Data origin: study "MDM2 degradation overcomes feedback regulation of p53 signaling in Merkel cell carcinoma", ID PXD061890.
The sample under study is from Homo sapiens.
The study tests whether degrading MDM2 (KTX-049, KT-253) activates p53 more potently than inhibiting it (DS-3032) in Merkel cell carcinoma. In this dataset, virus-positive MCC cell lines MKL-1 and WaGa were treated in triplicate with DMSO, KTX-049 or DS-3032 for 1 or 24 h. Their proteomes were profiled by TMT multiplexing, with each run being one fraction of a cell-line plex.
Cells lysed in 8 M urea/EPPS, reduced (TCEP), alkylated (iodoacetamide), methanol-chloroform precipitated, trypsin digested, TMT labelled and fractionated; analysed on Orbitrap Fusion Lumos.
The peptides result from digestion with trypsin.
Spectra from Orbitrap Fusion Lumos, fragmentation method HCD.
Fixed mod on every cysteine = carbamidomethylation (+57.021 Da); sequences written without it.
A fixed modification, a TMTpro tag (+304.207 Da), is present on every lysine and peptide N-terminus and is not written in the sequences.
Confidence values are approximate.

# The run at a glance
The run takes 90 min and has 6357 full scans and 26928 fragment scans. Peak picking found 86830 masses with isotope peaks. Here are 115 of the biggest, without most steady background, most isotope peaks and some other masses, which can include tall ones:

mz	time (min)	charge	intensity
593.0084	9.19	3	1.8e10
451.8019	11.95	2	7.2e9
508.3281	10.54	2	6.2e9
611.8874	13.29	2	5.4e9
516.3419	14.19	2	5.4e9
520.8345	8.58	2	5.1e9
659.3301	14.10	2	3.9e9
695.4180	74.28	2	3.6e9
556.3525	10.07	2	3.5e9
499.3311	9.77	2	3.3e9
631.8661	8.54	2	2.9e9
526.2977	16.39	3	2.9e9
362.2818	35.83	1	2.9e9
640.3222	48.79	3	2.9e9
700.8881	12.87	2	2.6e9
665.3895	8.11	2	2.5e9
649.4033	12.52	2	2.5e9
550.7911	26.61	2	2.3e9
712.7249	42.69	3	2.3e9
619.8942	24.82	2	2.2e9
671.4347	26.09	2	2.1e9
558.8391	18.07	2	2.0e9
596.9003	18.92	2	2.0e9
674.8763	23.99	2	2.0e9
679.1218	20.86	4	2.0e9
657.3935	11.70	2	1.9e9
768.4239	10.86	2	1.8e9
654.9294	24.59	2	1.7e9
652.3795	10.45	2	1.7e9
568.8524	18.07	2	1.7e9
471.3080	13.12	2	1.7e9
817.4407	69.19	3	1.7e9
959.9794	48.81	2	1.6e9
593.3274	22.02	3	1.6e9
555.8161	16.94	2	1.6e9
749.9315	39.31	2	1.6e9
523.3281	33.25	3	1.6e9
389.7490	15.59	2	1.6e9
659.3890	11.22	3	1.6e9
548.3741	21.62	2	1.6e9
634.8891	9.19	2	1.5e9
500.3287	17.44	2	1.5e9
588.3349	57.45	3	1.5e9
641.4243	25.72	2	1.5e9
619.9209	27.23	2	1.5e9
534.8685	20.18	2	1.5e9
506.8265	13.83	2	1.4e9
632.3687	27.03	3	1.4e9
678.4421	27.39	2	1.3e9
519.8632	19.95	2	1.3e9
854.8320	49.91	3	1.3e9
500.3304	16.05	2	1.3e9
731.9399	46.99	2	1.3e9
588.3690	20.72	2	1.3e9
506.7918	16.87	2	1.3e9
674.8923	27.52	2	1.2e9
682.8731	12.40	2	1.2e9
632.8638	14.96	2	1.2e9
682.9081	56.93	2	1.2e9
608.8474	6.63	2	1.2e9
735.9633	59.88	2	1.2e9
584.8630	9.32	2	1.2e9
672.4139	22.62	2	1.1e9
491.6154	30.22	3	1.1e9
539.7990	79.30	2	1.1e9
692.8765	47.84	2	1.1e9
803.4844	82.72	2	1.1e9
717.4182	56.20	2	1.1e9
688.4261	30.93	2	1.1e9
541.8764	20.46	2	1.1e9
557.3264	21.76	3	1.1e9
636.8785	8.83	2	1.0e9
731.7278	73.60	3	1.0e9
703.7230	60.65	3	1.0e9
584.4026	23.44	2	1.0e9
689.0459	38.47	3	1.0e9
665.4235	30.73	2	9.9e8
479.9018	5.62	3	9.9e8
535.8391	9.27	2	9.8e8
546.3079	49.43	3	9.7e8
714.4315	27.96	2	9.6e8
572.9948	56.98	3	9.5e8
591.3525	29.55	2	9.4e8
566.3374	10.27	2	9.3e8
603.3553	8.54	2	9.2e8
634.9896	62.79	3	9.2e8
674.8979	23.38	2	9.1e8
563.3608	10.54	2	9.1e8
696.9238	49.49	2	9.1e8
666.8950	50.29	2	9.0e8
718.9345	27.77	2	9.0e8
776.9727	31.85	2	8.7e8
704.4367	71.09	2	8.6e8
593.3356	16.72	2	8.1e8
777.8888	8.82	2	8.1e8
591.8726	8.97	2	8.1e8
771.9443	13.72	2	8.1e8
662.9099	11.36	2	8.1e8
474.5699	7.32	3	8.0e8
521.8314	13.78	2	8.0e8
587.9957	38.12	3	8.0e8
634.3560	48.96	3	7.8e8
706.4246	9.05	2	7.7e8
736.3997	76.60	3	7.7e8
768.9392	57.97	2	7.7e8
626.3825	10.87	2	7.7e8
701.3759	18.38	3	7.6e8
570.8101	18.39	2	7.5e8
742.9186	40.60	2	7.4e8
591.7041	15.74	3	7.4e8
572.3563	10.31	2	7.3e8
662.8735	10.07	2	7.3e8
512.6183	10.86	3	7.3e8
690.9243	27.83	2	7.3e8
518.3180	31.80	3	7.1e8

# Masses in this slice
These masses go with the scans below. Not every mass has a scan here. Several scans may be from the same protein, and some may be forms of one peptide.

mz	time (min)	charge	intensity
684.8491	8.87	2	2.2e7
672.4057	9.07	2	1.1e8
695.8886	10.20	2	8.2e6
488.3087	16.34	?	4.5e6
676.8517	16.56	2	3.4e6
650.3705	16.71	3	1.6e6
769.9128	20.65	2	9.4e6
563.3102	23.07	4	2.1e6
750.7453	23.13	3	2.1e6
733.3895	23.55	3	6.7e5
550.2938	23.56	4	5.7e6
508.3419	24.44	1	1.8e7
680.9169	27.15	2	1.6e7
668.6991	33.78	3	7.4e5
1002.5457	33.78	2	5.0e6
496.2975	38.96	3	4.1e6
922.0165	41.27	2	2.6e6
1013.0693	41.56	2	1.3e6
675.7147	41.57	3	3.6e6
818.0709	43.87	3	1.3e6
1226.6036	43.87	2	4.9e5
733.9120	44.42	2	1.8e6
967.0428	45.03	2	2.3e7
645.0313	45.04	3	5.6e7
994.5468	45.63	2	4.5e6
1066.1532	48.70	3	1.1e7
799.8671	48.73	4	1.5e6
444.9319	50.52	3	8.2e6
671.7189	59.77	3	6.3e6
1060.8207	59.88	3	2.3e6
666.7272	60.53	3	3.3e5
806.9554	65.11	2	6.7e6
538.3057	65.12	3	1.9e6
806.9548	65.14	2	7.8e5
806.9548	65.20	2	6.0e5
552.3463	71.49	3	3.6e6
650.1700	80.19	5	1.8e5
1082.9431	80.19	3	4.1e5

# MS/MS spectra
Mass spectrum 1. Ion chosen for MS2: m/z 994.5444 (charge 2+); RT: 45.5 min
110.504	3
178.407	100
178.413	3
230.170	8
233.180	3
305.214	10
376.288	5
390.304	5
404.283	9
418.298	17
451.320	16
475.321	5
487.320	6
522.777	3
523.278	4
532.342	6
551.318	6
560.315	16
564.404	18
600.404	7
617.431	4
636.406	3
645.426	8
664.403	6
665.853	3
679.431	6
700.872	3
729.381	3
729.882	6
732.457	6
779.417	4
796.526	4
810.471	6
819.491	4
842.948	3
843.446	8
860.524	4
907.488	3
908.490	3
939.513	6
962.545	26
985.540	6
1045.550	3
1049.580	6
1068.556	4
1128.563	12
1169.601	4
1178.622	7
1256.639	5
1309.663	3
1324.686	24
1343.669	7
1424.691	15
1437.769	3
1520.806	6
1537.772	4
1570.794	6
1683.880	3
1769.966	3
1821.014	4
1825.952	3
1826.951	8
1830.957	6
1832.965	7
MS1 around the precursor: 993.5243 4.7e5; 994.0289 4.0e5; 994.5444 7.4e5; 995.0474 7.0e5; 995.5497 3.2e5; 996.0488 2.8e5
Proposed peptide: LGGISSTEEMDLK (99%)
From: E3 ubiquitin-protein ligase BRE1B (RNF40, O75150)
Annotated peaks: y2 564.404, b1 418.298, y1 451.320, b11 1424.691, intact tag 305.214, b4 645.426, y9 1343.669, b9 1178.622, y3 679.431, b3 532.342, y4 810.471, b8 1049.580, parent-H2O++ 985.540, y12 1570.794, y5 939.513, b5 732.457, a1 390.304, b2 475.321, y8 1256.639, a4 617.431, b12 1537.772, b6 819.491, y6 1068.556, y7 1169.601, b10 1309.663

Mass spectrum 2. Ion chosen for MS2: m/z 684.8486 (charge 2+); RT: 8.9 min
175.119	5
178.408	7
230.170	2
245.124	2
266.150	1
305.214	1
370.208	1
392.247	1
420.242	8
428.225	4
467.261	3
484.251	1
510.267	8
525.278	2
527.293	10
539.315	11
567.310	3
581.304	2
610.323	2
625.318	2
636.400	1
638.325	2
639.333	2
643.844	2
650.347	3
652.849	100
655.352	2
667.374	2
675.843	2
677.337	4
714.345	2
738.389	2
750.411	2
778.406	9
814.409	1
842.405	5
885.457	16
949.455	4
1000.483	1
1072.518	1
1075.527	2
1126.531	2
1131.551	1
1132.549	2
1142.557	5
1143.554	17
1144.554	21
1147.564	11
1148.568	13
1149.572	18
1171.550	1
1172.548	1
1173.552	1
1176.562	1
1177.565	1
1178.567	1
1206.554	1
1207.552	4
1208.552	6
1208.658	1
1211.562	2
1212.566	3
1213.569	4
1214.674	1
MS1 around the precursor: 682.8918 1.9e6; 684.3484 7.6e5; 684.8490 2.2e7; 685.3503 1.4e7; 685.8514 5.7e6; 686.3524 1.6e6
Proposed peptide: DFM[Oxidation]QPPASR (99%)
From: Protein MON2 homolog (MON2, Q7Z3U7)
Annotated peaks: parent-CH4SO++ 652.849, y8-CH4SO 885.457, a2 539.315, y5 527.293, b4-CH4SO 778.406, b1 420.242, y5-NH3 510.267, y1 175.119, b4 842.405, y8 949.455, b2 567.310, b3-CH4SO 650.347, y6 655.352, parent-H2O++ 675.843, b3 714.345, y7-CH4SO 738.389, y6-NH3 638.325, y2-NH3 245.124, a1 392.247, b8-H2O 13C2 1178.567, a4 814.409, b8-H2O 13C 1177.565, intact tag 305.214, b8-H2O 1176.562

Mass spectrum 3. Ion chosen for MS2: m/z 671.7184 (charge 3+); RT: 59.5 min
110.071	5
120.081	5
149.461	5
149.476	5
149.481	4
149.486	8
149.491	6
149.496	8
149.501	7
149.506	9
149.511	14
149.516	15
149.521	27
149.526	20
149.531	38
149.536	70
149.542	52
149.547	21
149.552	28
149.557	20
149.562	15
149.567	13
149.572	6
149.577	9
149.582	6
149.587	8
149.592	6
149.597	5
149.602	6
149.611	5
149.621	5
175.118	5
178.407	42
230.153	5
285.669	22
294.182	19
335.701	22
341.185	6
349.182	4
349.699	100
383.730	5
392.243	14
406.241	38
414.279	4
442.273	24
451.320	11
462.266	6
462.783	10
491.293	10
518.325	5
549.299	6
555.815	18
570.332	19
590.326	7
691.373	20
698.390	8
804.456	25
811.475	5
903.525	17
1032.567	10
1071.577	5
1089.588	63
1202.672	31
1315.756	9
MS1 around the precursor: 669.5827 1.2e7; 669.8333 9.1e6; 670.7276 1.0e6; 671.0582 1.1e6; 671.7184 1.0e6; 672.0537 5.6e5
Proposed peptide: HQQLLGEVLTQLSSR (99%)
From: Cullin-1 (CUL1, Q13616)
Annotated peaks: b3++ 349.699, y10 1089.588, b4++ 406.241, y11 1202.672, y7 804.456, b1 442.273, b2++ 285.669, y6 691.373, b2 570.332, b7++ 555.815, y8 903.525, y9 1032.567, b5++ 462.783, b6++ 491.293, y12 1315.756, b3 698.390, y5 590.326, y4 462.266, b3-NH3++ 341.185, immonium H 110.071, y1 175.118, b4 811.475, y10-H2O 1071.577, a1 414.279, y3 349.182

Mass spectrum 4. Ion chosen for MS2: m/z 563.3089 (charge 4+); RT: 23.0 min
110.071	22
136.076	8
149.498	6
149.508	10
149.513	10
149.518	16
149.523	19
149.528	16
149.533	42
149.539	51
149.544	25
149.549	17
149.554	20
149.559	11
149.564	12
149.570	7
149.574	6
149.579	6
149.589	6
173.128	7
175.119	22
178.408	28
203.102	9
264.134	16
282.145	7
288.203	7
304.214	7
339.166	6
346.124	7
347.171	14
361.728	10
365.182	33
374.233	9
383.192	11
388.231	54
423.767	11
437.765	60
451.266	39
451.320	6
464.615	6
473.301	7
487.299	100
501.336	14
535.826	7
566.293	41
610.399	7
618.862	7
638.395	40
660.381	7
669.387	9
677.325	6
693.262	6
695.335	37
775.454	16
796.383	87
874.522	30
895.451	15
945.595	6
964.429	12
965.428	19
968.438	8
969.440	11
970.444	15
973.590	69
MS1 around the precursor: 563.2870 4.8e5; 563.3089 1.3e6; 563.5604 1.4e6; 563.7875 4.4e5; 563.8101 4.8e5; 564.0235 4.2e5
Proposed peptide: PVHHVVPPSTVTEDYLR (99%)
From: Genetic suppressor element 1 (GSE1, Q14687)
Annotated peaks: b6++ 487.299, y6 796.383, b6 973.590, b5++ 437.765, b4++ 388.231, y4 566.293, b3 638.395, y3 451.266, y5 695.335, b5 874.522, immonium H 110.071, y1 175.119, b4 775.454, internal PPS-H2O 264.134, y7 895.451, b2 501.336, internal PPST 383.192, b10-H2O++ 669.387, immonium Y 136.076, b7++ 535.826, internal PPS 282.145, b9-H2O++ 618.862, internal TED 346.124, a3 610.399, y2 288.203, a6 945.595, y5-H2O++ 339.166, y5-H2O 677.325

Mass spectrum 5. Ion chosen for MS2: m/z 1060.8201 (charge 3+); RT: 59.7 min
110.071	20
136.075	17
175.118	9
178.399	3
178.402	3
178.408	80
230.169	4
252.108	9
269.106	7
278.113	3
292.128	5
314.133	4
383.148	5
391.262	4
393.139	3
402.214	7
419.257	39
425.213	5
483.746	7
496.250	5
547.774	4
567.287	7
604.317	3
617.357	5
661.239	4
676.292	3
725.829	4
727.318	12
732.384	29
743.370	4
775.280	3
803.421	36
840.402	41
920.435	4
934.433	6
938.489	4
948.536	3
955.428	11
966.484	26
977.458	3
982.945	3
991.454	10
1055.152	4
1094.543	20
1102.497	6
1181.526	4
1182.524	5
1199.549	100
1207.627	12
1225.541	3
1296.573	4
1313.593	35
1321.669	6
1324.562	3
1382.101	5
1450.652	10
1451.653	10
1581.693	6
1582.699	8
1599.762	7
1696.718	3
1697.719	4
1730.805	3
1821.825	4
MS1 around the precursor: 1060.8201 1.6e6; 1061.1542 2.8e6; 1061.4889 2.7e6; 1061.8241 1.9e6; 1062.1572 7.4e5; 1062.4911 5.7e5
Proposed peptide: NPTDAYQLNYDMHNPFDICAASYR (99%)
From: Coatomer subunit alpha (COPA, P53621)
Annotated peaks: y10 1199.549, y7 840.402, b1 419.257, b5 803.421, y11 1313.593, b4 732.384, b6 966.484, immonium H 110.071, b7 1094.543, immonium Y 136.075, y6 727.318, b8 1207.627, y8 955.428, b14++ 991.454, y12 13C 1451.653, y12 1450.652, internal HN 252.108, y1 175.118, y13 13C 1582.699, y5 567.287, b11 1599.762, internal MH 269.106, b13++ 934.433, b9 1321.669, y13 1581.693, y9 1102.497, y3 425.213, internal YQ 292.128, y4 496.250, internal MHN 383.148, b3 617.357, y10-NH3 1182.524, y14 13C 1697.719, y12++ 725.829, internal PTD 314.133, a1 391.262, y11-NH3 1296.573, a6 938.489, parent-NH3+++ 1055.152, y22-NH3++ 1324.562, b14-NH3++ 982.945, y14 1696.718, internal NYD 393.139, internal NY 278.113, b12 1730.805, internal PTDAYQ 676.292

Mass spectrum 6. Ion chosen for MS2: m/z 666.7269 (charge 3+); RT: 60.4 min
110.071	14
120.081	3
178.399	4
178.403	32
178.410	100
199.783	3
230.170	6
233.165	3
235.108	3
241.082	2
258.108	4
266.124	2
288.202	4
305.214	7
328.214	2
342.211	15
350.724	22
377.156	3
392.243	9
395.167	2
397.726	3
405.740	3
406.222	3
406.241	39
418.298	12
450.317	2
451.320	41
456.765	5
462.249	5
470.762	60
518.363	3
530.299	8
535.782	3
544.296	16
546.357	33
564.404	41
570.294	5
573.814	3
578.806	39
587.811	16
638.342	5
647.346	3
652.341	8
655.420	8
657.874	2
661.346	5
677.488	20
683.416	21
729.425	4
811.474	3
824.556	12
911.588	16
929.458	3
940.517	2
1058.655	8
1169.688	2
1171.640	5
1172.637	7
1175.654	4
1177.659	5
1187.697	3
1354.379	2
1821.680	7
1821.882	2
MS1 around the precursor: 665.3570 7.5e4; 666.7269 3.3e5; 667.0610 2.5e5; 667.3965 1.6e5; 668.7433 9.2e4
Proposed peptide: LQHQEFSFLLK (99%)
From: Protein MON2 homolog (MON2, Q7Z3U7)
Annotated peaks: b5++ 470.762, y2 564.404, y1 451.320, b4++ 406.241, b7-H2O++ 578.806, b2 546.357, b3 683.416, y3 677.488, b6++ 544.296, y5 911.588, b7++ 587.811, b3++ 342.211, immonium H 110.071, y4 824.556, b1 418.298, b8-H2O++ 652.341, a3 655.420, y6 1058.655, intact tag 305.214, b5-NH3++ 462.249, b8++ 661.346, internal QE 258.108, b4 811.474, immonium F 120.081, y7 1187.697, a2 518.363, b6-NH3++ 535.782, internal FS 235.108, b4-NH3++ 397.726, internal HQE-H2O 377.156, internal HQE 395.167, internal QH 266.124, b5 940.517, y7-H2O 1169.688

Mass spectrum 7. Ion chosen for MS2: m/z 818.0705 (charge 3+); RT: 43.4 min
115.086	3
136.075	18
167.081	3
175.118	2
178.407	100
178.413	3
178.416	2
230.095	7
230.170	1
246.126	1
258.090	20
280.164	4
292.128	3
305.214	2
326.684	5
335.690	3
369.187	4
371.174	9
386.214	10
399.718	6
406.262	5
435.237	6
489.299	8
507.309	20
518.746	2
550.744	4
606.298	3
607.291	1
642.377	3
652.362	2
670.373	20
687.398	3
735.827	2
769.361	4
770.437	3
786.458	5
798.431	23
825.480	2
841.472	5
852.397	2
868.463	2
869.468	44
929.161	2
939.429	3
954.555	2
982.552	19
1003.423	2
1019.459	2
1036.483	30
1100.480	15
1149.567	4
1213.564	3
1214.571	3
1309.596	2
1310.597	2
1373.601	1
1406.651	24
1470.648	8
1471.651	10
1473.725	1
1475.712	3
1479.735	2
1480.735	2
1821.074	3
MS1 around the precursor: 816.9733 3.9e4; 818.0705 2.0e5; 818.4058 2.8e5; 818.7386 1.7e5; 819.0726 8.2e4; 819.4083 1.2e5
Proposed peptide: TTYQALPCLPSM[Oxidation]YGYPNR (99%)
From: Coatomer subunit alpha (COPA, P53621)
Annotated peaks: b5 869.468, y9-CH4SO 1036.483, y12-CH4SO 1406.651, b4 798.431, b2 507.309, internal PC 258.090, b3 670.373, b6 982.552, immonium Y 136.075, y9 1100.480, y12 13C 1471.651, y3 386.214, internal LPC 371.174, y12 1470.648, b2-H2O 489.299, internal PC-CO 230.095, a5 841.472, b1 406.262, y6 769.361, y3-NH3 369.187, y10-CH4SO 1149.567, y9++ 550.744, y5 606.298, a4 770.437, internal YQ 292.128, y8-CH4SO 939.429, y10 13C 1214.571, a3 642.377, y10 1213.564, y1 175.118, a6 954.555, y11-CH4SO 13C 1310.597, y7-CH4SO 852.397, y8 1003.423, y9-CH4SO++ 518.746, y11-CH4SO 1309.596, y12++ 735.827, b3-H2O 652.362, intact tag 305.214, y10++ 607.291, y11 1373.601

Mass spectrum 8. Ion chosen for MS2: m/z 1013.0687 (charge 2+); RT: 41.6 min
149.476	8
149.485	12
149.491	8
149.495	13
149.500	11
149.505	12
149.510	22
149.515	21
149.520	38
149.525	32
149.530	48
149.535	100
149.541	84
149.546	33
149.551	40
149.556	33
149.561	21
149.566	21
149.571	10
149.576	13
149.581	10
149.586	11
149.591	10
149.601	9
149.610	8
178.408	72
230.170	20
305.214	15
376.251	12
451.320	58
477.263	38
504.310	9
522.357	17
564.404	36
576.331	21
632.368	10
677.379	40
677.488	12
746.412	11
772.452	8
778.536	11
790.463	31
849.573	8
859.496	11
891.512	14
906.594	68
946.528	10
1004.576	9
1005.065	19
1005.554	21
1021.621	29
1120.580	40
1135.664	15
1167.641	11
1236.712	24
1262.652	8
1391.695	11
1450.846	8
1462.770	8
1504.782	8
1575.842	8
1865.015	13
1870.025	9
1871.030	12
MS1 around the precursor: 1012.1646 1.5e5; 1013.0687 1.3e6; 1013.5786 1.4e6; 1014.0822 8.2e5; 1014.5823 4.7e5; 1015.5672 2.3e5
Proposed peptide: AQQNLSWEEIAK (90%)
From: 2-methoxy-6-polyprenyl-1,4-benzoquinol methylase, mitochondrial (COQ5, Q5HYK3)
Annotated peaks: y1 451.320, y2 522.357, intact tag 305.214, b1 376.251, b5 859.496, b4 746.412, b6 946.528, b3 632.368, b2 504.310
Another precursor seems to contribute: GDVTITNDGATILK, charge 2, m/z 1013.59; its peaks: b2 477.263, y2 564.404, b3 576.331, b4 677.379, y3 677.488, y4 778.536, b5 790.463, y5 849.573, b6 891.512, y6 906.594, b7 1005.554, y7 1021.621, b8 1120.580, y8 1135.664, y9 1236.712, y11 1450.846, b12 1462.770

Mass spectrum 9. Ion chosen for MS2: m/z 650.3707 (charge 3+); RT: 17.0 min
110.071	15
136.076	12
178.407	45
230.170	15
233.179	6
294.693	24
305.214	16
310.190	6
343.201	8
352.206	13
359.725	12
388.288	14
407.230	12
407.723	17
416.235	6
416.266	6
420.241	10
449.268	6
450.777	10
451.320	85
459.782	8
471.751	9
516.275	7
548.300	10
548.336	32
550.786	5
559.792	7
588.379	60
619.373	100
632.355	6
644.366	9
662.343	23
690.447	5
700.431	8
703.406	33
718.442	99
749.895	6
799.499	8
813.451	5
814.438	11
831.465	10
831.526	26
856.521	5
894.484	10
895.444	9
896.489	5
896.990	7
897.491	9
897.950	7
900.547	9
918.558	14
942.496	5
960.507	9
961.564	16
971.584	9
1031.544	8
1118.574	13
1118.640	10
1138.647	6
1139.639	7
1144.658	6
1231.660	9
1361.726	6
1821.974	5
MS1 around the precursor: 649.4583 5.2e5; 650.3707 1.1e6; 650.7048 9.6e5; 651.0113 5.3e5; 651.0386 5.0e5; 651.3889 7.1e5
Proposed peptide: GSVAVLSAEQN[Deamidated]HK (99%)
From: Genetic suppressor element 1 (GSE1, Q14687)
Annotated peaks: b4 619.373, b5 718.442, y1 451.320, y2 588.379, y3 703.406, b3 548.336, b6 831.526, y2++ 294.693, y4-NH3++ 407.723, intact tag 305.214, immonium H 110.071, b7 918.558, y7 1118.574, y3++ 352.206, y4-NH3 814.438, y4 831.465, b9 1118.640, y5-H2O++ 471.751, b7-H2O 900.547, b8-H2O 971.584, parent-H2O+++ 644.366, y8 1231.660, y5 960.507, y6 1031.544, b5-H2O 700.431, y7++ 559.792, y6++ 516.275, b2 449.268, b12++ 749.895, y4++ 416.235, b11 1361.726, y7-H2O++ 550.786, a5 690.447, y5-H2O 942.496, y4-H2O 813.451

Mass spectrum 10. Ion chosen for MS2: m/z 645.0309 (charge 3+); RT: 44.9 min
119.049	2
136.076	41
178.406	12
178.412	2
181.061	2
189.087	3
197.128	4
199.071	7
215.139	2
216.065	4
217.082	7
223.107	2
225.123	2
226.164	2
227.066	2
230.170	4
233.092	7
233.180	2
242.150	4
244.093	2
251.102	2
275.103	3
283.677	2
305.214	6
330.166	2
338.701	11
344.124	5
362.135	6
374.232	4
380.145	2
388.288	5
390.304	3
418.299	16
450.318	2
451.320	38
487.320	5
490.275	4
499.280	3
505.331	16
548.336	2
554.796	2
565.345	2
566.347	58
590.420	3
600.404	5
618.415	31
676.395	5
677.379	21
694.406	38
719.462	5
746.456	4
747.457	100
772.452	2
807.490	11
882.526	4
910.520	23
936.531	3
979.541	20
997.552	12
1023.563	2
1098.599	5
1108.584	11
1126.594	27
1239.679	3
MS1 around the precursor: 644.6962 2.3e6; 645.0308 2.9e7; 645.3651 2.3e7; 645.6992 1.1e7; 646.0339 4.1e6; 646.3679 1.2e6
Proposed peptide: ISLEYSELQDK (99%)
From: E3 ubiquitin-protein ligase BRE1B (RNF40, O75150)
Annotated peaks: b4 747.457, y2 566.347, immonium Y 136.076, y3 694.406, y1 451.320, b3 618.415, b7 1126.594, b5 910.520, y3-NH3 677.379, b6-H2O 979.541, b2 505.331, b1 418.299, b6 997.552, b7-H2O 1108.584, y4 807.490, y3-H2O++ 338.701, internal SE-H2O 199.071, internal YS-H2O 233.092, internal SE 217.082, intact tag 305.214, internal EYS-H2O 362.135, b3-H2O 600.404, a4 719.462, b2-H2O 487.320, a7 1098.599, y3-H2O 676.395, a5 882.526, internal LQ 242.150, a3 590.420, a1 390.304, y5 936.531, b8 1239.679, internal SE-CO 189.087, y6 1023.563, internal YS 251.102, y1++ 226.164, internal QD 244.093, internal YS-CO 223.107, internal SLE 330.166, y2-H2O 548.336, y2++ 283.677, internal EYS 380.145

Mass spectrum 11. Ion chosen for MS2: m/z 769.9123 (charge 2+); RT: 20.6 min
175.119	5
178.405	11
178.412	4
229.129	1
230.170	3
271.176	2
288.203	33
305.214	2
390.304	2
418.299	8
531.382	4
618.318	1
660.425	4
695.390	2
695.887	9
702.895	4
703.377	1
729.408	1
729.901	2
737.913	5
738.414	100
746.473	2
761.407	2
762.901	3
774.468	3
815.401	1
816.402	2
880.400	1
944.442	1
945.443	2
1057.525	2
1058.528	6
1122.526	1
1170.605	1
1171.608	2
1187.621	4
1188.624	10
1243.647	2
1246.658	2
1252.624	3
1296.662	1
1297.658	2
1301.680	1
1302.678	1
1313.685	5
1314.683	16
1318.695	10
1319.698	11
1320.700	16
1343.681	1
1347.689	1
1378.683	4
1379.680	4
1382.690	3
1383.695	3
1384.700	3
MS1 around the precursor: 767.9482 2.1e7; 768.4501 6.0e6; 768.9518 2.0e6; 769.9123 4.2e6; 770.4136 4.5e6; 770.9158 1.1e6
Proposed peptide: LLENM[Oxidation]QSDLR (99%)
From: Protein MON2 homolog (MON2, Q7Z3U7)
Annotated peaks: y2 288.203, b1 418.299, parent-CH4SO++ 737.913, y1 175.119, b2 531.382, b3 660.425, b8-CH4SO 1187.621, b4 774.468, intact tag 305.214, a1 390.304, a4 746.473, y9-CH4SO 1057.525, y2-NH3 271.176, y8-CH4SO 944.442, y5 618.318, y7-CH4SO 815.401, b9-NH3 1347.689

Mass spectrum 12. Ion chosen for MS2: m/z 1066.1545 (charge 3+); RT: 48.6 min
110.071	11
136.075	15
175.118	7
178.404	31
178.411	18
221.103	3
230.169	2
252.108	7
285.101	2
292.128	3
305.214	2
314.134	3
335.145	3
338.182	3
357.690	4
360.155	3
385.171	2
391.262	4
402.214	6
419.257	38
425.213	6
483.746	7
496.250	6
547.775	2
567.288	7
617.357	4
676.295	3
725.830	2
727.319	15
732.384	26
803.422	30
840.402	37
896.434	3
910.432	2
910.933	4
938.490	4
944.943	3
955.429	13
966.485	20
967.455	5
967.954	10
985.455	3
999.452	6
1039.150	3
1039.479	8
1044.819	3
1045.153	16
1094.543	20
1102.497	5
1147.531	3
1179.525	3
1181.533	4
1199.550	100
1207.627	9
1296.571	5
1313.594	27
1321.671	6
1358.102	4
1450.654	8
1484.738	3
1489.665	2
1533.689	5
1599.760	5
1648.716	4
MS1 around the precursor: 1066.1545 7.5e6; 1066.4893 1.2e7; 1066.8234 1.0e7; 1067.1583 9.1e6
Compared with scan 5, this peptide measures about 16.00 Da heavier. Recurring here: scan 5's y6, y7, y8, y9, y10, y11, y12 and y12++. Shifted by that mass, divided by the ion's charge: scan 5's b14++ to 999.452.
Proposed peptide: NPTDAYQLNYDM[Oxidation]HNPFDICAASYR (99%)
From: Coatomer subunit alpha (COPA, P53621)
Annotated peaks: y10 1199.550, b1 419.257, y7 840.402, b5 803.422, y11 1313.594, b4 732.384, b6 966.485, b7 1094.543, immonium Y 136.075, y6 727.319, y8 955.429, immonium H 110.071, b8 1207.627, y12 1450.654, internal HN 252.108, y5 567.288, y1 175.118, y4 496.250, y3 425.213, b14++ 999.452, b9 1321.671, y11-NH3 1296.571, y13-CH4SO 1533.689, y9 1102.497, b11 1599.760, a6 938.490, y10-H2O 1181.533, a1 391.262, b3 617.357, y14-CH4SO 1648.716, parent-CH4SO+++ 1044.819, internal YQ 292.128, y2 338.182, internal PTD 314.134, b10 1484.738, internal PFD 360.155, internal PTDAYQ 676.295, y12++ 725.830, internal M[Oxidation]H 285.101, intact tag 305.214, internal PTDA 385.171

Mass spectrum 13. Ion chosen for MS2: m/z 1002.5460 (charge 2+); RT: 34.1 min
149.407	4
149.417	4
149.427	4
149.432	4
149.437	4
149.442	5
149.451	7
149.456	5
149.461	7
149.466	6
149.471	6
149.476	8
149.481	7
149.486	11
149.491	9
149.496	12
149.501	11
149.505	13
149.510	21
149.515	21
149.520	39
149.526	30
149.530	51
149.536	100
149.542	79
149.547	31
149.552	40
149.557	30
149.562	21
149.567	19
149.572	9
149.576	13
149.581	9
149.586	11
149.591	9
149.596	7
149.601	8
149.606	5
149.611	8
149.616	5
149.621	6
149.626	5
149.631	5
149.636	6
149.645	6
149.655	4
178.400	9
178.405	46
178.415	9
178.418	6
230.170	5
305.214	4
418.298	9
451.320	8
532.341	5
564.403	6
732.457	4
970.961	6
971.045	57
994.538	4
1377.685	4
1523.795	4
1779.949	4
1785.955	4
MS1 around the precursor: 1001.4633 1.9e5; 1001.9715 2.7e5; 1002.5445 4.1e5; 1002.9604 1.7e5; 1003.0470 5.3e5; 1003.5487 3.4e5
Compared with scan 1, this peptide measures about 16.00 Da heavier. The peaks in common include that scan's b1, b3, b5, y1 and y2.
Proposed peptide: LGGISSTEEM[Oxidation]DLK (90%)
From: E3 ubiquitin-protein ligase BRE1B (RNF40, O75150)
Annotated peaks: b1 418.298, y1 451.320, y2 564.403, b3 532.341, intact tag 305.214, b5 732.457

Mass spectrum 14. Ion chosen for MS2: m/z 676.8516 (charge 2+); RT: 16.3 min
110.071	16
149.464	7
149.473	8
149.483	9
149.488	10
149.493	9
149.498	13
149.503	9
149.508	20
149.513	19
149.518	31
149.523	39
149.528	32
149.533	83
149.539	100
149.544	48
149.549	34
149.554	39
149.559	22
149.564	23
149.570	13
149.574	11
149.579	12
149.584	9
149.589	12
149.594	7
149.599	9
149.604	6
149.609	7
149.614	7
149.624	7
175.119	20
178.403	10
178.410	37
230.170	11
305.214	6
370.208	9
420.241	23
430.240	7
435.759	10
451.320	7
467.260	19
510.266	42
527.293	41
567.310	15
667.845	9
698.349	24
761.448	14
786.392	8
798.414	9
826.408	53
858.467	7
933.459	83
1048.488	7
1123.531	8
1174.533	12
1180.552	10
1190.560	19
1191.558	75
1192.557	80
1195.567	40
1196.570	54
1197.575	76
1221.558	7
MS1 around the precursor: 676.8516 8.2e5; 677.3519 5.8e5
Compared with scan 2, this peptide measures about 15.99 Da lighter. The peaks in common include scan 2's b1, b2, y1 and y5. Moved by the same mass: that scan's b3 to 698.349, b4 to 826.408, y8 to 933.459.
Proposed peptide: DFMQPPASR (99%)
From: Protein MON2 homolog (MON2, Q7Z3U7)
Annotated peaks: y8 933.459, b4 826.408, y5-NH3 510.266, y5 527.293, b3 698.349, b1 420.241, y1 175.119, b2 567.310, a4 798.414, parent-H2O++ 667.845, y7 786.392, y4 430.240, intact tag 305.214

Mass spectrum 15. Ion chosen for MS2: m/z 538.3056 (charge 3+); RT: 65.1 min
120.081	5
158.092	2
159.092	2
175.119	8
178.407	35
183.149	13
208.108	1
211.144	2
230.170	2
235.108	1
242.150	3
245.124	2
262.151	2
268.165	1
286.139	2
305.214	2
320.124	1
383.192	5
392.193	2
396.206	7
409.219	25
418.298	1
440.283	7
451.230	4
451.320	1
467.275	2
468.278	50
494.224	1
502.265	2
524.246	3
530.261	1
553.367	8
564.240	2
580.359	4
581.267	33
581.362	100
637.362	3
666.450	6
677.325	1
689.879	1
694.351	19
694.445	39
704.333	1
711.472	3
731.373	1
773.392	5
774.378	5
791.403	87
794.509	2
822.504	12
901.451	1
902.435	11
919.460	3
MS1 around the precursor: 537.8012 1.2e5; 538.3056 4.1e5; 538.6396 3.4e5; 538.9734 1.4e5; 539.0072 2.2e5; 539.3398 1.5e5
Proposed peptide: YLLQPLGDFSR (99%)
From: Protein MON2 homolog (MON2, Q7Z3U7)
Annotated peaks: b2 581.362, y7 791.403, b1 468.278, b3 694.445, y5 581.267, y3 409.219, y6 694.351, internal PL-CO 183.149, b4 822.504, y8-NH3 902.435, y1 175.119, a2 553.367, y7++ 396.206, a1 440.283, a3 666.450, y7-H2O 773.392, immonium F 120.081, internal PLGD 383.192, y7-NH3 774.378, y8-H2O++ 451.230, y4 524.246, internal LQ 242.150, y8 919.460, y2-NH3 245.124, intact tag 305.214, internal LGD 286.139, y2 262.151, y3-NH3 392.193, a4 794.509, y1-NH3 158.092, internal PL 211.144, y5-NH3 564.240, internal FS 235.108, y6-NH3 677.325, internal PLG 268.165, internal PLGDF 530.261, y8-H2O 901.451, internal GDF 320.124

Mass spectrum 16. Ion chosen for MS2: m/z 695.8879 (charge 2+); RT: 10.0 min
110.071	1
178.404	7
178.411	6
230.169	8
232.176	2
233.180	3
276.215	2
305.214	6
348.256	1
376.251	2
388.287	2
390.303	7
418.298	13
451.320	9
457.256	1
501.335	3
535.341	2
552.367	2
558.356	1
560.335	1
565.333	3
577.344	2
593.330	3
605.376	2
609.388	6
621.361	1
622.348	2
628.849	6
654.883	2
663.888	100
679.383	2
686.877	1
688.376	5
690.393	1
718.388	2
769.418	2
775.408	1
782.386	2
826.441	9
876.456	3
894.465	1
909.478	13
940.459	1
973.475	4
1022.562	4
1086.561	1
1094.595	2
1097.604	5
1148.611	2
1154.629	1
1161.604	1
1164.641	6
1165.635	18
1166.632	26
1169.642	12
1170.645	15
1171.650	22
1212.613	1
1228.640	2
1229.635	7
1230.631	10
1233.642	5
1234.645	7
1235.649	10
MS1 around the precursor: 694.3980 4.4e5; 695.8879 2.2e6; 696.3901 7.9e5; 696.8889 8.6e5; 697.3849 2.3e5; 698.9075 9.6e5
Proposed peptide: LM[Oxidation]GCGTK (99%)
From: Protein MON2 homolog (MON2, Q7Z3U7)
Annotated peaks: parent-CH4SO++ 663.888, b1 418.298, y6-CH4SO 909.478, y5 826.441, y1 451.320, a1 390.303, intact tag 305.214, y3 609.388, y6 973.475, b2-CH4SO 501.335, b2 565.333, b6-CH4SO 876.456, y2 552.367, y2-NH3 535.341, y4 769.418, b4-CH4SO 718.388, b4 782.386, b5-CH4SO 775.408, b3-CH4SO 558.356, b6 940.459, parent-H2O++ 686.877

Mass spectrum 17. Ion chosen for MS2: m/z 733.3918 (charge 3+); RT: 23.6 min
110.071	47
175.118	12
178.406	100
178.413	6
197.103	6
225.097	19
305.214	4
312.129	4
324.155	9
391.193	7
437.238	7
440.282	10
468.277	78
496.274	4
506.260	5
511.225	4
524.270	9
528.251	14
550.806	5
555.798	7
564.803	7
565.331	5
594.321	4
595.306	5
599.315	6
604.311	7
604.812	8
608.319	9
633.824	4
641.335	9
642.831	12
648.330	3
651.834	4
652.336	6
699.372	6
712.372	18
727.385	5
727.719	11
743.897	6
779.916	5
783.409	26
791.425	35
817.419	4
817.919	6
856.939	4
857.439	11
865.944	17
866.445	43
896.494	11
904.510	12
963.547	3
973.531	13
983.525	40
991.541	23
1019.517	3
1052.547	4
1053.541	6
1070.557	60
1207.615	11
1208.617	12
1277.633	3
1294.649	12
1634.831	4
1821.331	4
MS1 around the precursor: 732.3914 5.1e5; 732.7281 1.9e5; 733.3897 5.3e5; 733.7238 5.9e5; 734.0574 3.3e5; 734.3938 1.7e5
Proposed peptide: YPPELSHSSLAALHSER (99%)
From: Genetic suppressor element 1 (GSE1, Q14687)
Annotated peaks: b1 468.277, y10 1070.557, immonium H 110.071, y9 983.525, b4 791.425, y7 783.409, b6 991.541, internal SH 225.097, y6 712.372, y16++ 865.944, y4 528.251, b6-H2O 973.531, y11 13C 1208.617, b5 904.510, y1 175.118, y12 1294.649, b9-H2O++ 642.831, y11 1207.615, y8 896.494, parent-NH3+++ 727.719, a1 440.282, internal PPELS 524.270, internal PPE 324.155, b8++ 608.319, y5 641.335, y11++ 13C 604.812, y11++ 604.311, y3 391.193, b7++ 564.803, b7-H2O++ 555.798, internal PPEL 437.238, b8-H2O++ 599.315, b11++ 743.897, y15++ 13C 817.919, b9++ 13C 652.336, internal SH-CO 197.103, b10-H2O++ 699.372, y11-H2O++ 595.306, b2 565.331, parent-H2O+++ 727.385, y16-H2O++ 856.939, intact tag 305.214, y10-H2O 1052.547, b9++ 651.834, internal SHS 312.129, y4-NH3 511.225, y15++ 817.419, a6 963.547

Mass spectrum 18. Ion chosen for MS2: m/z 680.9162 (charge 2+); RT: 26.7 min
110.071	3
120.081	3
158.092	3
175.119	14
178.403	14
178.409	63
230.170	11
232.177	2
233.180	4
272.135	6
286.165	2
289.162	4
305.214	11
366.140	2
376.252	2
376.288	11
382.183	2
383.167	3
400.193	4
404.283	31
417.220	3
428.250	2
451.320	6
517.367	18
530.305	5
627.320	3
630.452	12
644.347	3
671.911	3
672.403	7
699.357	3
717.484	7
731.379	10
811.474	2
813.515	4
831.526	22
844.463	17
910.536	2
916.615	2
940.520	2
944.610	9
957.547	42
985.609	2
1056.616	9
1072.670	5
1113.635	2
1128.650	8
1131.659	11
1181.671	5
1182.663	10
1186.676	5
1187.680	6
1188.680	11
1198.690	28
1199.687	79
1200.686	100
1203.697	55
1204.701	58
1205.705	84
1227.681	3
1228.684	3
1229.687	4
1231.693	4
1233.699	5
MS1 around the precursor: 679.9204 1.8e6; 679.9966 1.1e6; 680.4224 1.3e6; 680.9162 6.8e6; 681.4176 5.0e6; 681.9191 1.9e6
Proposed peptide: VILSNIQNR (99%)
From: Tetratricopeptide repeat protein 7B (TTC7B, Q86TV6)
Annotated peaks: y8 957.547, b1 404.283, b5 831.526, b2 517.367, y7 844.463, y1 175.119, b3 630.452, a1 376.288, intact tag 305.214, y6 731.379, b6 944.610, parent-NH3++ 672.403, b4 717.484, y2-NH3 272.135, b7 1072.670, y4 530.305, b5-H2O 813.515, y2 289.162, y3-NH3 400.193, parent-H2O++ 671.911, y1-NH3 158.092, y5-NH3 627.320, y5 644.347, y3 417.220, internal ILSN 428.250, y8-NH3 940.520, a6 916.615

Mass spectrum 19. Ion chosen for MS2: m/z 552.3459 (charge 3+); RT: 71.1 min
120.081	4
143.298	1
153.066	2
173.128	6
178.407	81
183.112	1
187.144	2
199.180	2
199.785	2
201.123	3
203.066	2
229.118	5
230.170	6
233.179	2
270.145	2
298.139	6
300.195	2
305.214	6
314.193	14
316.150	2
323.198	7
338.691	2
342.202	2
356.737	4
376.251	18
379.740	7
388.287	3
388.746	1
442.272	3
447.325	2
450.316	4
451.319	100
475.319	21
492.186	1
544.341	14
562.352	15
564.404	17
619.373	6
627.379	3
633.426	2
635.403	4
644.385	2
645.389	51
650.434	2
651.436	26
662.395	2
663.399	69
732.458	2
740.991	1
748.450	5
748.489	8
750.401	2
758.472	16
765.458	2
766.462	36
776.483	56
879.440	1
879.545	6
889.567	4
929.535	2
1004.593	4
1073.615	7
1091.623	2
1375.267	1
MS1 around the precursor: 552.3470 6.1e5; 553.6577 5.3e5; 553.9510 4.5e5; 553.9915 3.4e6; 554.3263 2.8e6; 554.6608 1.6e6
Proposed peptide: AVSTLIDSLK (99%)
From: Protein MON2 homolog (MON2, Q7Z3U7)
Annotated peaks: y1 451.319, b4 663.399, b5 776.483, b4-H2O 645.389, y4 766.462, y3 651.436, b2 475.319, b1 376.251, y2 564.404, b5-H2O 758.472, b3 562.352, b3-H2O 544.341, a5 748.489, b8-H2O 1073.615, y5 879.545, intact tag 305.214, internal SL-CO 173.128, internal IDS-H2O 298.139, y4-H2O 748.450, internal ID 229.118, b6 889.567, b7 1004.593, a4 635.403, internal SL 201.123, internal LID 342.202, internal DS 203.066, b8 1091.623, internal IDS 316.150, y3-H2O 633.426, a2 447.325, internal SL-H2O 183.112

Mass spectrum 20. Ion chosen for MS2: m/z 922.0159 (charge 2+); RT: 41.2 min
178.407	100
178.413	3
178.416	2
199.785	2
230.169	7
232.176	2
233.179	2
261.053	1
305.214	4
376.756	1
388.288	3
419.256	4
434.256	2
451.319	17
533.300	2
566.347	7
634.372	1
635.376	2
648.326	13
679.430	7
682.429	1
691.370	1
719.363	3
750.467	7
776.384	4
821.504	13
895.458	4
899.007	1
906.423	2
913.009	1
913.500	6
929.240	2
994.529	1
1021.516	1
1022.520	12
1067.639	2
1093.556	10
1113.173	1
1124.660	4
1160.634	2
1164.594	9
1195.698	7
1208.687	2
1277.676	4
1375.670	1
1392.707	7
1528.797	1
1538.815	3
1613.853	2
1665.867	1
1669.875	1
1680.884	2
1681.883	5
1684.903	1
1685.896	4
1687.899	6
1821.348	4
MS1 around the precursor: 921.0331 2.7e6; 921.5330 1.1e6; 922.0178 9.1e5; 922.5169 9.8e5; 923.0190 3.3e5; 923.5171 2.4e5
Proposed peptide: NNDAGFVAALDK (99%)
From: Cullin-1 (CUL1, Q13616)
Annotated peaks: y1 451.319, b3 648.326, y5 821.504, b7 1022.520, b8 1093.556, b9 1164.594, b11 1392.707, y4 750.467, y2 566.347, y9 1195.698, y3 679.430, parent-NH3++ 913.500, intact tag 305.214, b5 776.384, y8 1124.660, b1 419.256, b10 1277.676, b4 719.363, b2 533.300, y7 1067.639, b6-NH3 906.423, a4 691.370, b11-NH3 1375.670, parent-H2O++ 913.009, a7 994.529

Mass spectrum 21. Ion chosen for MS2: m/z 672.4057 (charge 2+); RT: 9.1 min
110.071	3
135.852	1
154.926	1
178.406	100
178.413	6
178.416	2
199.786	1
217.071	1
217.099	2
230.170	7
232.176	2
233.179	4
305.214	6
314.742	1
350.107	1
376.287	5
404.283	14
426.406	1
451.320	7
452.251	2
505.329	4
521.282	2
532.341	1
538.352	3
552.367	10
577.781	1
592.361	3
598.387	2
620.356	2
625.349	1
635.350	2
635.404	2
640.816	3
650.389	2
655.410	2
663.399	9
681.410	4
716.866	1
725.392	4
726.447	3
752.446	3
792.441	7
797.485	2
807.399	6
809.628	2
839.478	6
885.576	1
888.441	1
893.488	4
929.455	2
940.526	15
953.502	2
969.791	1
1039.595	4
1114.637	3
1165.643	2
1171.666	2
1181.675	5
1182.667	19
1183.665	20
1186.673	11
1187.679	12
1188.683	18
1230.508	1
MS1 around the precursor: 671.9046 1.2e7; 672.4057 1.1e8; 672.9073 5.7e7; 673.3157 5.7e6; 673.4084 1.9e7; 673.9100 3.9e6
Proposed peptide: VTSAETK (99%)
From: E3 ubiquitin-protein ligase BRE1B (RNF40, O75150)
Annotated peaks: y6 940.526, b1 404.283, y2 552.367, b4 663.399, b5 792.441, y1 451.320, intact tag 305.214, y5 839.478, a1 376.287, b2 505.329, y3 681.410, b6 893.488, b3 592.361, y4 752.446, a4 635.404

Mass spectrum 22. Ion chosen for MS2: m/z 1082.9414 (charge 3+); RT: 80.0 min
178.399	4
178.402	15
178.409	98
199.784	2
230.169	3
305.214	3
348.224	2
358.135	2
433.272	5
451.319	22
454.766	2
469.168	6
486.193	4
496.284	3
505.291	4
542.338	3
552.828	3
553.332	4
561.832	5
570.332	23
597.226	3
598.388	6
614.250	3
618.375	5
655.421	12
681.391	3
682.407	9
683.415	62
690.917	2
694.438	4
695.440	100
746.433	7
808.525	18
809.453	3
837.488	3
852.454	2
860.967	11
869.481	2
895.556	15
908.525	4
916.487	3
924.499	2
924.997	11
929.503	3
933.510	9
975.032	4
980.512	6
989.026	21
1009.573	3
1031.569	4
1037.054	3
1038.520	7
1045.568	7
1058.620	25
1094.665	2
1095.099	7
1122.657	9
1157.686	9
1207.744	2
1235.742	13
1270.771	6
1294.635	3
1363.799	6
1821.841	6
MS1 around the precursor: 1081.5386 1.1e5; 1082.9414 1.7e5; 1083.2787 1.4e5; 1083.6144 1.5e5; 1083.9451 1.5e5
Proposed peptide: QHIPGATLLQQNDQQLVYSLPFK (99%)
From: Cholesterol transporter ABCA5 (ABCA5, Q8WWZ7)
Annotated peaks: y3 695.440, b3 683.415, y6 1058.620, b2 570.332, y1 451.319, b15++ 989.026, y4 808.525, y5 895.556, b9 1235.742, a3 655.421, b13++ 860.967, b14++ 924.997, y7 1157.686, b10++ 682.407, y13-H2O++ 933.510, b8 1122.657, b16++ 1045.568, b17++ 1095.099, b11++ 746.433, y2 598.388, y8 1270.771, b15-NH3++ 980.512, b10 1363.799, b1 433.272, b9++ 618.375, b8++ 561.832, b6 908.525, internal QQND 486.193, b7++ 505.291, internal PGATLL 553.332, a2 542.338, b8-H2O++ 552.828, b7 1009.573, intact tag 305.214, b7-H2O++ 496.284, b5 837.488, b14-NH3++ 916.487, b16-NH3++ 1037.054, y9-H2O++ 690.917, a9 1207.744, internal QND 358.135, y3++ 348.224, a8 1094.665, b13-NH3++ 852.454, b6++ 454.766, y12-H2O++ 869.481

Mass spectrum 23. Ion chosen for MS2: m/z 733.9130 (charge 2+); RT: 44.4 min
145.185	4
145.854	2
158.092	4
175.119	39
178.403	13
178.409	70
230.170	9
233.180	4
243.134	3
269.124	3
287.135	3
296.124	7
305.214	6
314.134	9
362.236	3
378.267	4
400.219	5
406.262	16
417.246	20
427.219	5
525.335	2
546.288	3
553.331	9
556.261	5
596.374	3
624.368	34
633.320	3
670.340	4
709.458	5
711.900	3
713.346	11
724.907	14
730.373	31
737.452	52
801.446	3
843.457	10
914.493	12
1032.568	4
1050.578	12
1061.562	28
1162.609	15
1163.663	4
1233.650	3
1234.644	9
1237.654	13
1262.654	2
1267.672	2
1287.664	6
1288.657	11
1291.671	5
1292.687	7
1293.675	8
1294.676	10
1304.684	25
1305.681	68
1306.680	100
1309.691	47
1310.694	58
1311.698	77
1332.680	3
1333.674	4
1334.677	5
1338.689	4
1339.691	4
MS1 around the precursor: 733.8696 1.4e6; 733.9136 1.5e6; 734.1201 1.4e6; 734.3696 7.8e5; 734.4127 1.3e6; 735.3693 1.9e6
Proposed peptide: TFALPSELER (99%)
From: Cullin-1 (CUL1, Q13616)
Annotated peaks: b4 737.452, y1 175.119, b3 624.368, y6 730.373, y9 1061.562, y3 417.246, b1 406.262, parent-H2O++ 724.907, y8 914.493, b7 1050.578, y6-NH3 713.346, y7 843.457, b2 553.331, internal PSE 314.134, internal PSE-H2O 296.124, intact tag 305.214, internal LPSE 427.219, a4 709.458, internal PSELE 556.261, y3-NH3 400.219, b7-H2O 1032.568, y1-NH3 158.092, a1 378.267, b8 1163.663, a3 596.374, y4 546.288, y5 633.320, y2-NH3 287.135, a2 525.335

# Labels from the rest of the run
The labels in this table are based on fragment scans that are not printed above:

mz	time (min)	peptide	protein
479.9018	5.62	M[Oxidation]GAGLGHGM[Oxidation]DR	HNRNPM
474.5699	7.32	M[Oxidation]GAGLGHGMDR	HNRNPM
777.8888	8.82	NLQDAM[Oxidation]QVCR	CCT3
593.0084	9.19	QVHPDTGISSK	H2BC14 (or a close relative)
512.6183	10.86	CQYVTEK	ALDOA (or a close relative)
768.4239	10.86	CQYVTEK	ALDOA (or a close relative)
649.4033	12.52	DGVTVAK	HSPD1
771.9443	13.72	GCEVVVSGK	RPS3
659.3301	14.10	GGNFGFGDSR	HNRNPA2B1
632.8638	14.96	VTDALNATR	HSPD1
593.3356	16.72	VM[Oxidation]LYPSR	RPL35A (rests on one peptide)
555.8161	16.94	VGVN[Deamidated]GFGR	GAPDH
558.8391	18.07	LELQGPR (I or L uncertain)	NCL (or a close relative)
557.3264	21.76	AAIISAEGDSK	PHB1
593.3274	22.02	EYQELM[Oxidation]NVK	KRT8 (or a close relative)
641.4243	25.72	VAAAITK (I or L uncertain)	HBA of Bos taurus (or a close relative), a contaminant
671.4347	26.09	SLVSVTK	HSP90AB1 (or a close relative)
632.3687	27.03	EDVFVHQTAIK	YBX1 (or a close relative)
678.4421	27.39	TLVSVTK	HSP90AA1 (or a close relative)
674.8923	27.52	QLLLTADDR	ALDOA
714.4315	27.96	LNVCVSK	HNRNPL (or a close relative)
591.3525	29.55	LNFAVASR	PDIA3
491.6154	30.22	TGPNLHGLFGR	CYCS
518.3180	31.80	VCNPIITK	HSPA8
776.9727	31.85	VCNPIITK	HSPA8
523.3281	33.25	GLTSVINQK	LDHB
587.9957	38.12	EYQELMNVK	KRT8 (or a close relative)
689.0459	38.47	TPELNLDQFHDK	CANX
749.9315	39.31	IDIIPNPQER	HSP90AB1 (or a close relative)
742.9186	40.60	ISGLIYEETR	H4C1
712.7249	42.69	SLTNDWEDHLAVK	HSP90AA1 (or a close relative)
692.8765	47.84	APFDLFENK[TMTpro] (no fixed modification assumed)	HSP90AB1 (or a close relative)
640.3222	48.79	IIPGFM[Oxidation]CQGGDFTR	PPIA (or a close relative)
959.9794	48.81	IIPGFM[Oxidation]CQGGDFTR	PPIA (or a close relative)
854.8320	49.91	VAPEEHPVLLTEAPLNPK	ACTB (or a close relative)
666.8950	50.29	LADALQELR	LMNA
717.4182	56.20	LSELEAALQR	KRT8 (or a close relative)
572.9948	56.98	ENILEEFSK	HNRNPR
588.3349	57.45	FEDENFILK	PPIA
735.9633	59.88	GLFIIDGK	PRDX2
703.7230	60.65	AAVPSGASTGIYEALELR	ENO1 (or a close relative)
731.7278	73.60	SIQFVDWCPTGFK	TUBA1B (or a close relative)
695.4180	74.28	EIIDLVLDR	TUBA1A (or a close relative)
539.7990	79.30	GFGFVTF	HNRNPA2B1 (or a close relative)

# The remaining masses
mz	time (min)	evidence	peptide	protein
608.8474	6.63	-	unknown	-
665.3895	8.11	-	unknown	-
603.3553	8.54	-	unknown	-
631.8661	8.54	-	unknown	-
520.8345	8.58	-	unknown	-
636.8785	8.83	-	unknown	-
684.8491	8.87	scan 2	DFM[Oxidation]QPPASR	MON2
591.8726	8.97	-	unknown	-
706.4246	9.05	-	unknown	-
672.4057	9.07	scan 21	VTSAETK	RNF40
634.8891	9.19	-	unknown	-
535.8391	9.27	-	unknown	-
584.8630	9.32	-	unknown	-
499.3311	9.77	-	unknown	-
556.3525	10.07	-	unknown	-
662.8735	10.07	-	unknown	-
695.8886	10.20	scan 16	LM[Oxidation]GCGTK	MON2
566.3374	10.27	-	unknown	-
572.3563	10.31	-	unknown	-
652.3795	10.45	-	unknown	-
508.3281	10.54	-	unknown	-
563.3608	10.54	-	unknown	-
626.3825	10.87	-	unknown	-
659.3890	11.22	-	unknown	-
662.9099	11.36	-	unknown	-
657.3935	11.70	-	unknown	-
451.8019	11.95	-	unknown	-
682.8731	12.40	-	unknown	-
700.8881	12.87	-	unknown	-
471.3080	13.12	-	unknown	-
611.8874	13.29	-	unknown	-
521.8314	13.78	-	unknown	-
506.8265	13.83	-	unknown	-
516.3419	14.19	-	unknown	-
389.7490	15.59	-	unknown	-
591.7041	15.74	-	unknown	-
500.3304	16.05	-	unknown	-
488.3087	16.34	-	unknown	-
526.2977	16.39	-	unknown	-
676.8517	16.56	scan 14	DFMQPPASR	MON2
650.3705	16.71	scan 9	GSVAVLSAEQN[Deamidated]HK	GSE1
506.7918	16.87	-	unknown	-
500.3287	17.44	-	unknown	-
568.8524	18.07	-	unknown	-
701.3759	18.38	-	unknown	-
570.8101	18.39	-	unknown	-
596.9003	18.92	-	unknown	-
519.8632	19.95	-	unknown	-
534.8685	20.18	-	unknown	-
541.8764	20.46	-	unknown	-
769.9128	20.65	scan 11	LLENM[Oxidation]QSDLR	MON2
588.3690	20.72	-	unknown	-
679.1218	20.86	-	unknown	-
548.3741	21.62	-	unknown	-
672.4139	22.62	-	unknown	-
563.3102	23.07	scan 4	PVHHVVPPSTVTEDYLR	GSE1
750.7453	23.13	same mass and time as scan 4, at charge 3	PVHHVVPPSTVTEDYLR	GSE1
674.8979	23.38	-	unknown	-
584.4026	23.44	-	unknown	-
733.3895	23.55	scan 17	YPPELSHSSLAALHSER	GSE1
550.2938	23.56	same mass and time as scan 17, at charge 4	YPPELSHSSLAALHSER	GSE1
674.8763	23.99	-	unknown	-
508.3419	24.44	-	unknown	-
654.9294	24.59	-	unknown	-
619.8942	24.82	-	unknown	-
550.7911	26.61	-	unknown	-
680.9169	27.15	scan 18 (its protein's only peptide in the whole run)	VILSNIQNR	TTC7B (rests on one peptide)
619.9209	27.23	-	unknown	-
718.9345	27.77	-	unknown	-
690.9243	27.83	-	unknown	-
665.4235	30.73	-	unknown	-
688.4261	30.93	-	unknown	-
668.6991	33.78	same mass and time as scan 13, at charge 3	LGGISSTEEM[Oxidation]DLK	RNF40
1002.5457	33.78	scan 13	LGGISSTEEM[Oxidation]DLK	RNF40
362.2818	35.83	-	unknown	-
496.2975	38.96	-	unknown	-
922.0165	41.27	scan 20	NNDAGFVAALDK	CUL1
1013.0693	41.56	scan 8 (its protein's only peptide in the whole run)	AQQNLSWEEIAK	COQ5 (rests on one peptide)
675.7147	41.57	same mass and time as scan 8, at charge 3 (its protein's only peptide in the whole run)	AQQNLSWEEIAK	COQ5 (rests on one peptide)
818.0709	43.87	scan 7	TTYQALPCLPSM[Oxidation]YGYPNR	COPA
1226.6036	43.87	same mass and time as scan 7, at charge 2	TTYQALPCLPSM[Oxidation]YGYPNR	COPA
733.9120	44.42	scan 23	TFALPSELER	CUL1
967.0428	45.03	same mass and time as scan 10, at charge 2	ISLEYSELQDK	RNF40
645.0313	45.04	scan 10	ISLEYSELQDK	RNF40
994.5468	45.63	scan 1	LGGISSTEEMDLK	RNF40
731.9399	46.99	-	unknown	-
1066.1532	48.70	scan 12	NPTDAYQLNYDM[Oxidation]HNPFDICAASYR	COPA
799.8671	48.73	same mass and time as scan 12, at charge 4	NPTDAYQLNYDM[Oxidation]HNPFDICAASYR	COPA
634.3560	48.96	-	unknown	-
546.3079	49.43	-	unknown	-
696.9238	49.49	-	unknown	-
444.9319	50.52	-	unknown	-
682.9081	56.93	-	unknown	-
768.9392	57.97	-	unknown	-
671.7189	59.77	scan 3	HQQLLGEVLTQLSSR	CUL1
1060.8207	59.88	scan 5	NPTDAYQLNYDMHNPFDICAASYR	COPA
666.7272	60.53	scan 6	LQHQEFSFLLK	MON2
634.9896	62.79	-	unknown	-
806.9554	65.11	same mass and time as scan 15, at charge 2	YLLQPLGDFSR	MON2
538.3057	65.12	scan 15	YLLQPLGDFSR	MON2
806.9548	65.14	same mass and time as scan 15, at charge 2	YLLQPLGDFSR	MON2
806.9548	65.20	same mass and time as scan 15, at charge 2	YLLQPLGDFSR	MON2
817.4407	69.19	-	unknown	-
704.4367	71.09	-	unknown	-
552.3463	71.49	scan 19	AVSTLIDSLK	MON2
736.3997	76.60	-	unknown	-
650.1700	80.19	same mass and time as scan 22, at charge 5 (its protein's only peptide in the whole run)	QHIPGATLLQQNDQQLVYSLPFK	ABCA5 (rests on one peptide)
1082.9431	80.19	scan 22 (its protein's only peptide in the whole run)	QHIPGATLLQQNDQQLVYSLPFK	ABCA5 (rests on one peptide)
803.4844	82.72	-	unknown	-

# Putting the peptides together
- Scans 1, 10, 13 and 21: 3 peptides of E3 ubiquitin-protein ligase BRE1B (RNF40, O75150). These scans cover residues 38-50 and 254-271 of its 1001 residues.
- Scans 2, 6, 11, 14, 15, 16 and 19: 6 peptides of Protein MON2 homolog (MON2, Q7Z3U7). These scans cover residues 13-22, 72-78, 262-272, 1131-1141, 1648-1657 and 1703-1711 of its 1717 residues.
- Scans 3, 20 and 23: 3 peptides of Cullin-1 (CUL1, Q13616). These scans cover residues 386-397, 552-561 and 727-741 of its 776 residues.
- Scans 4, 9 and 17: 3 peptides of Genetic suppressor element 1 (GSE1, Q14687). These scans cover residues 204-220, 306-322 and 1044-1056 of its 1217 residues.
- Scans 5, 7 and 12: 2 peptides of Coatomer subunit alpha (COPA, P53621). These scans cover residues 968-985 and 1151-1174 of its 1224 residues.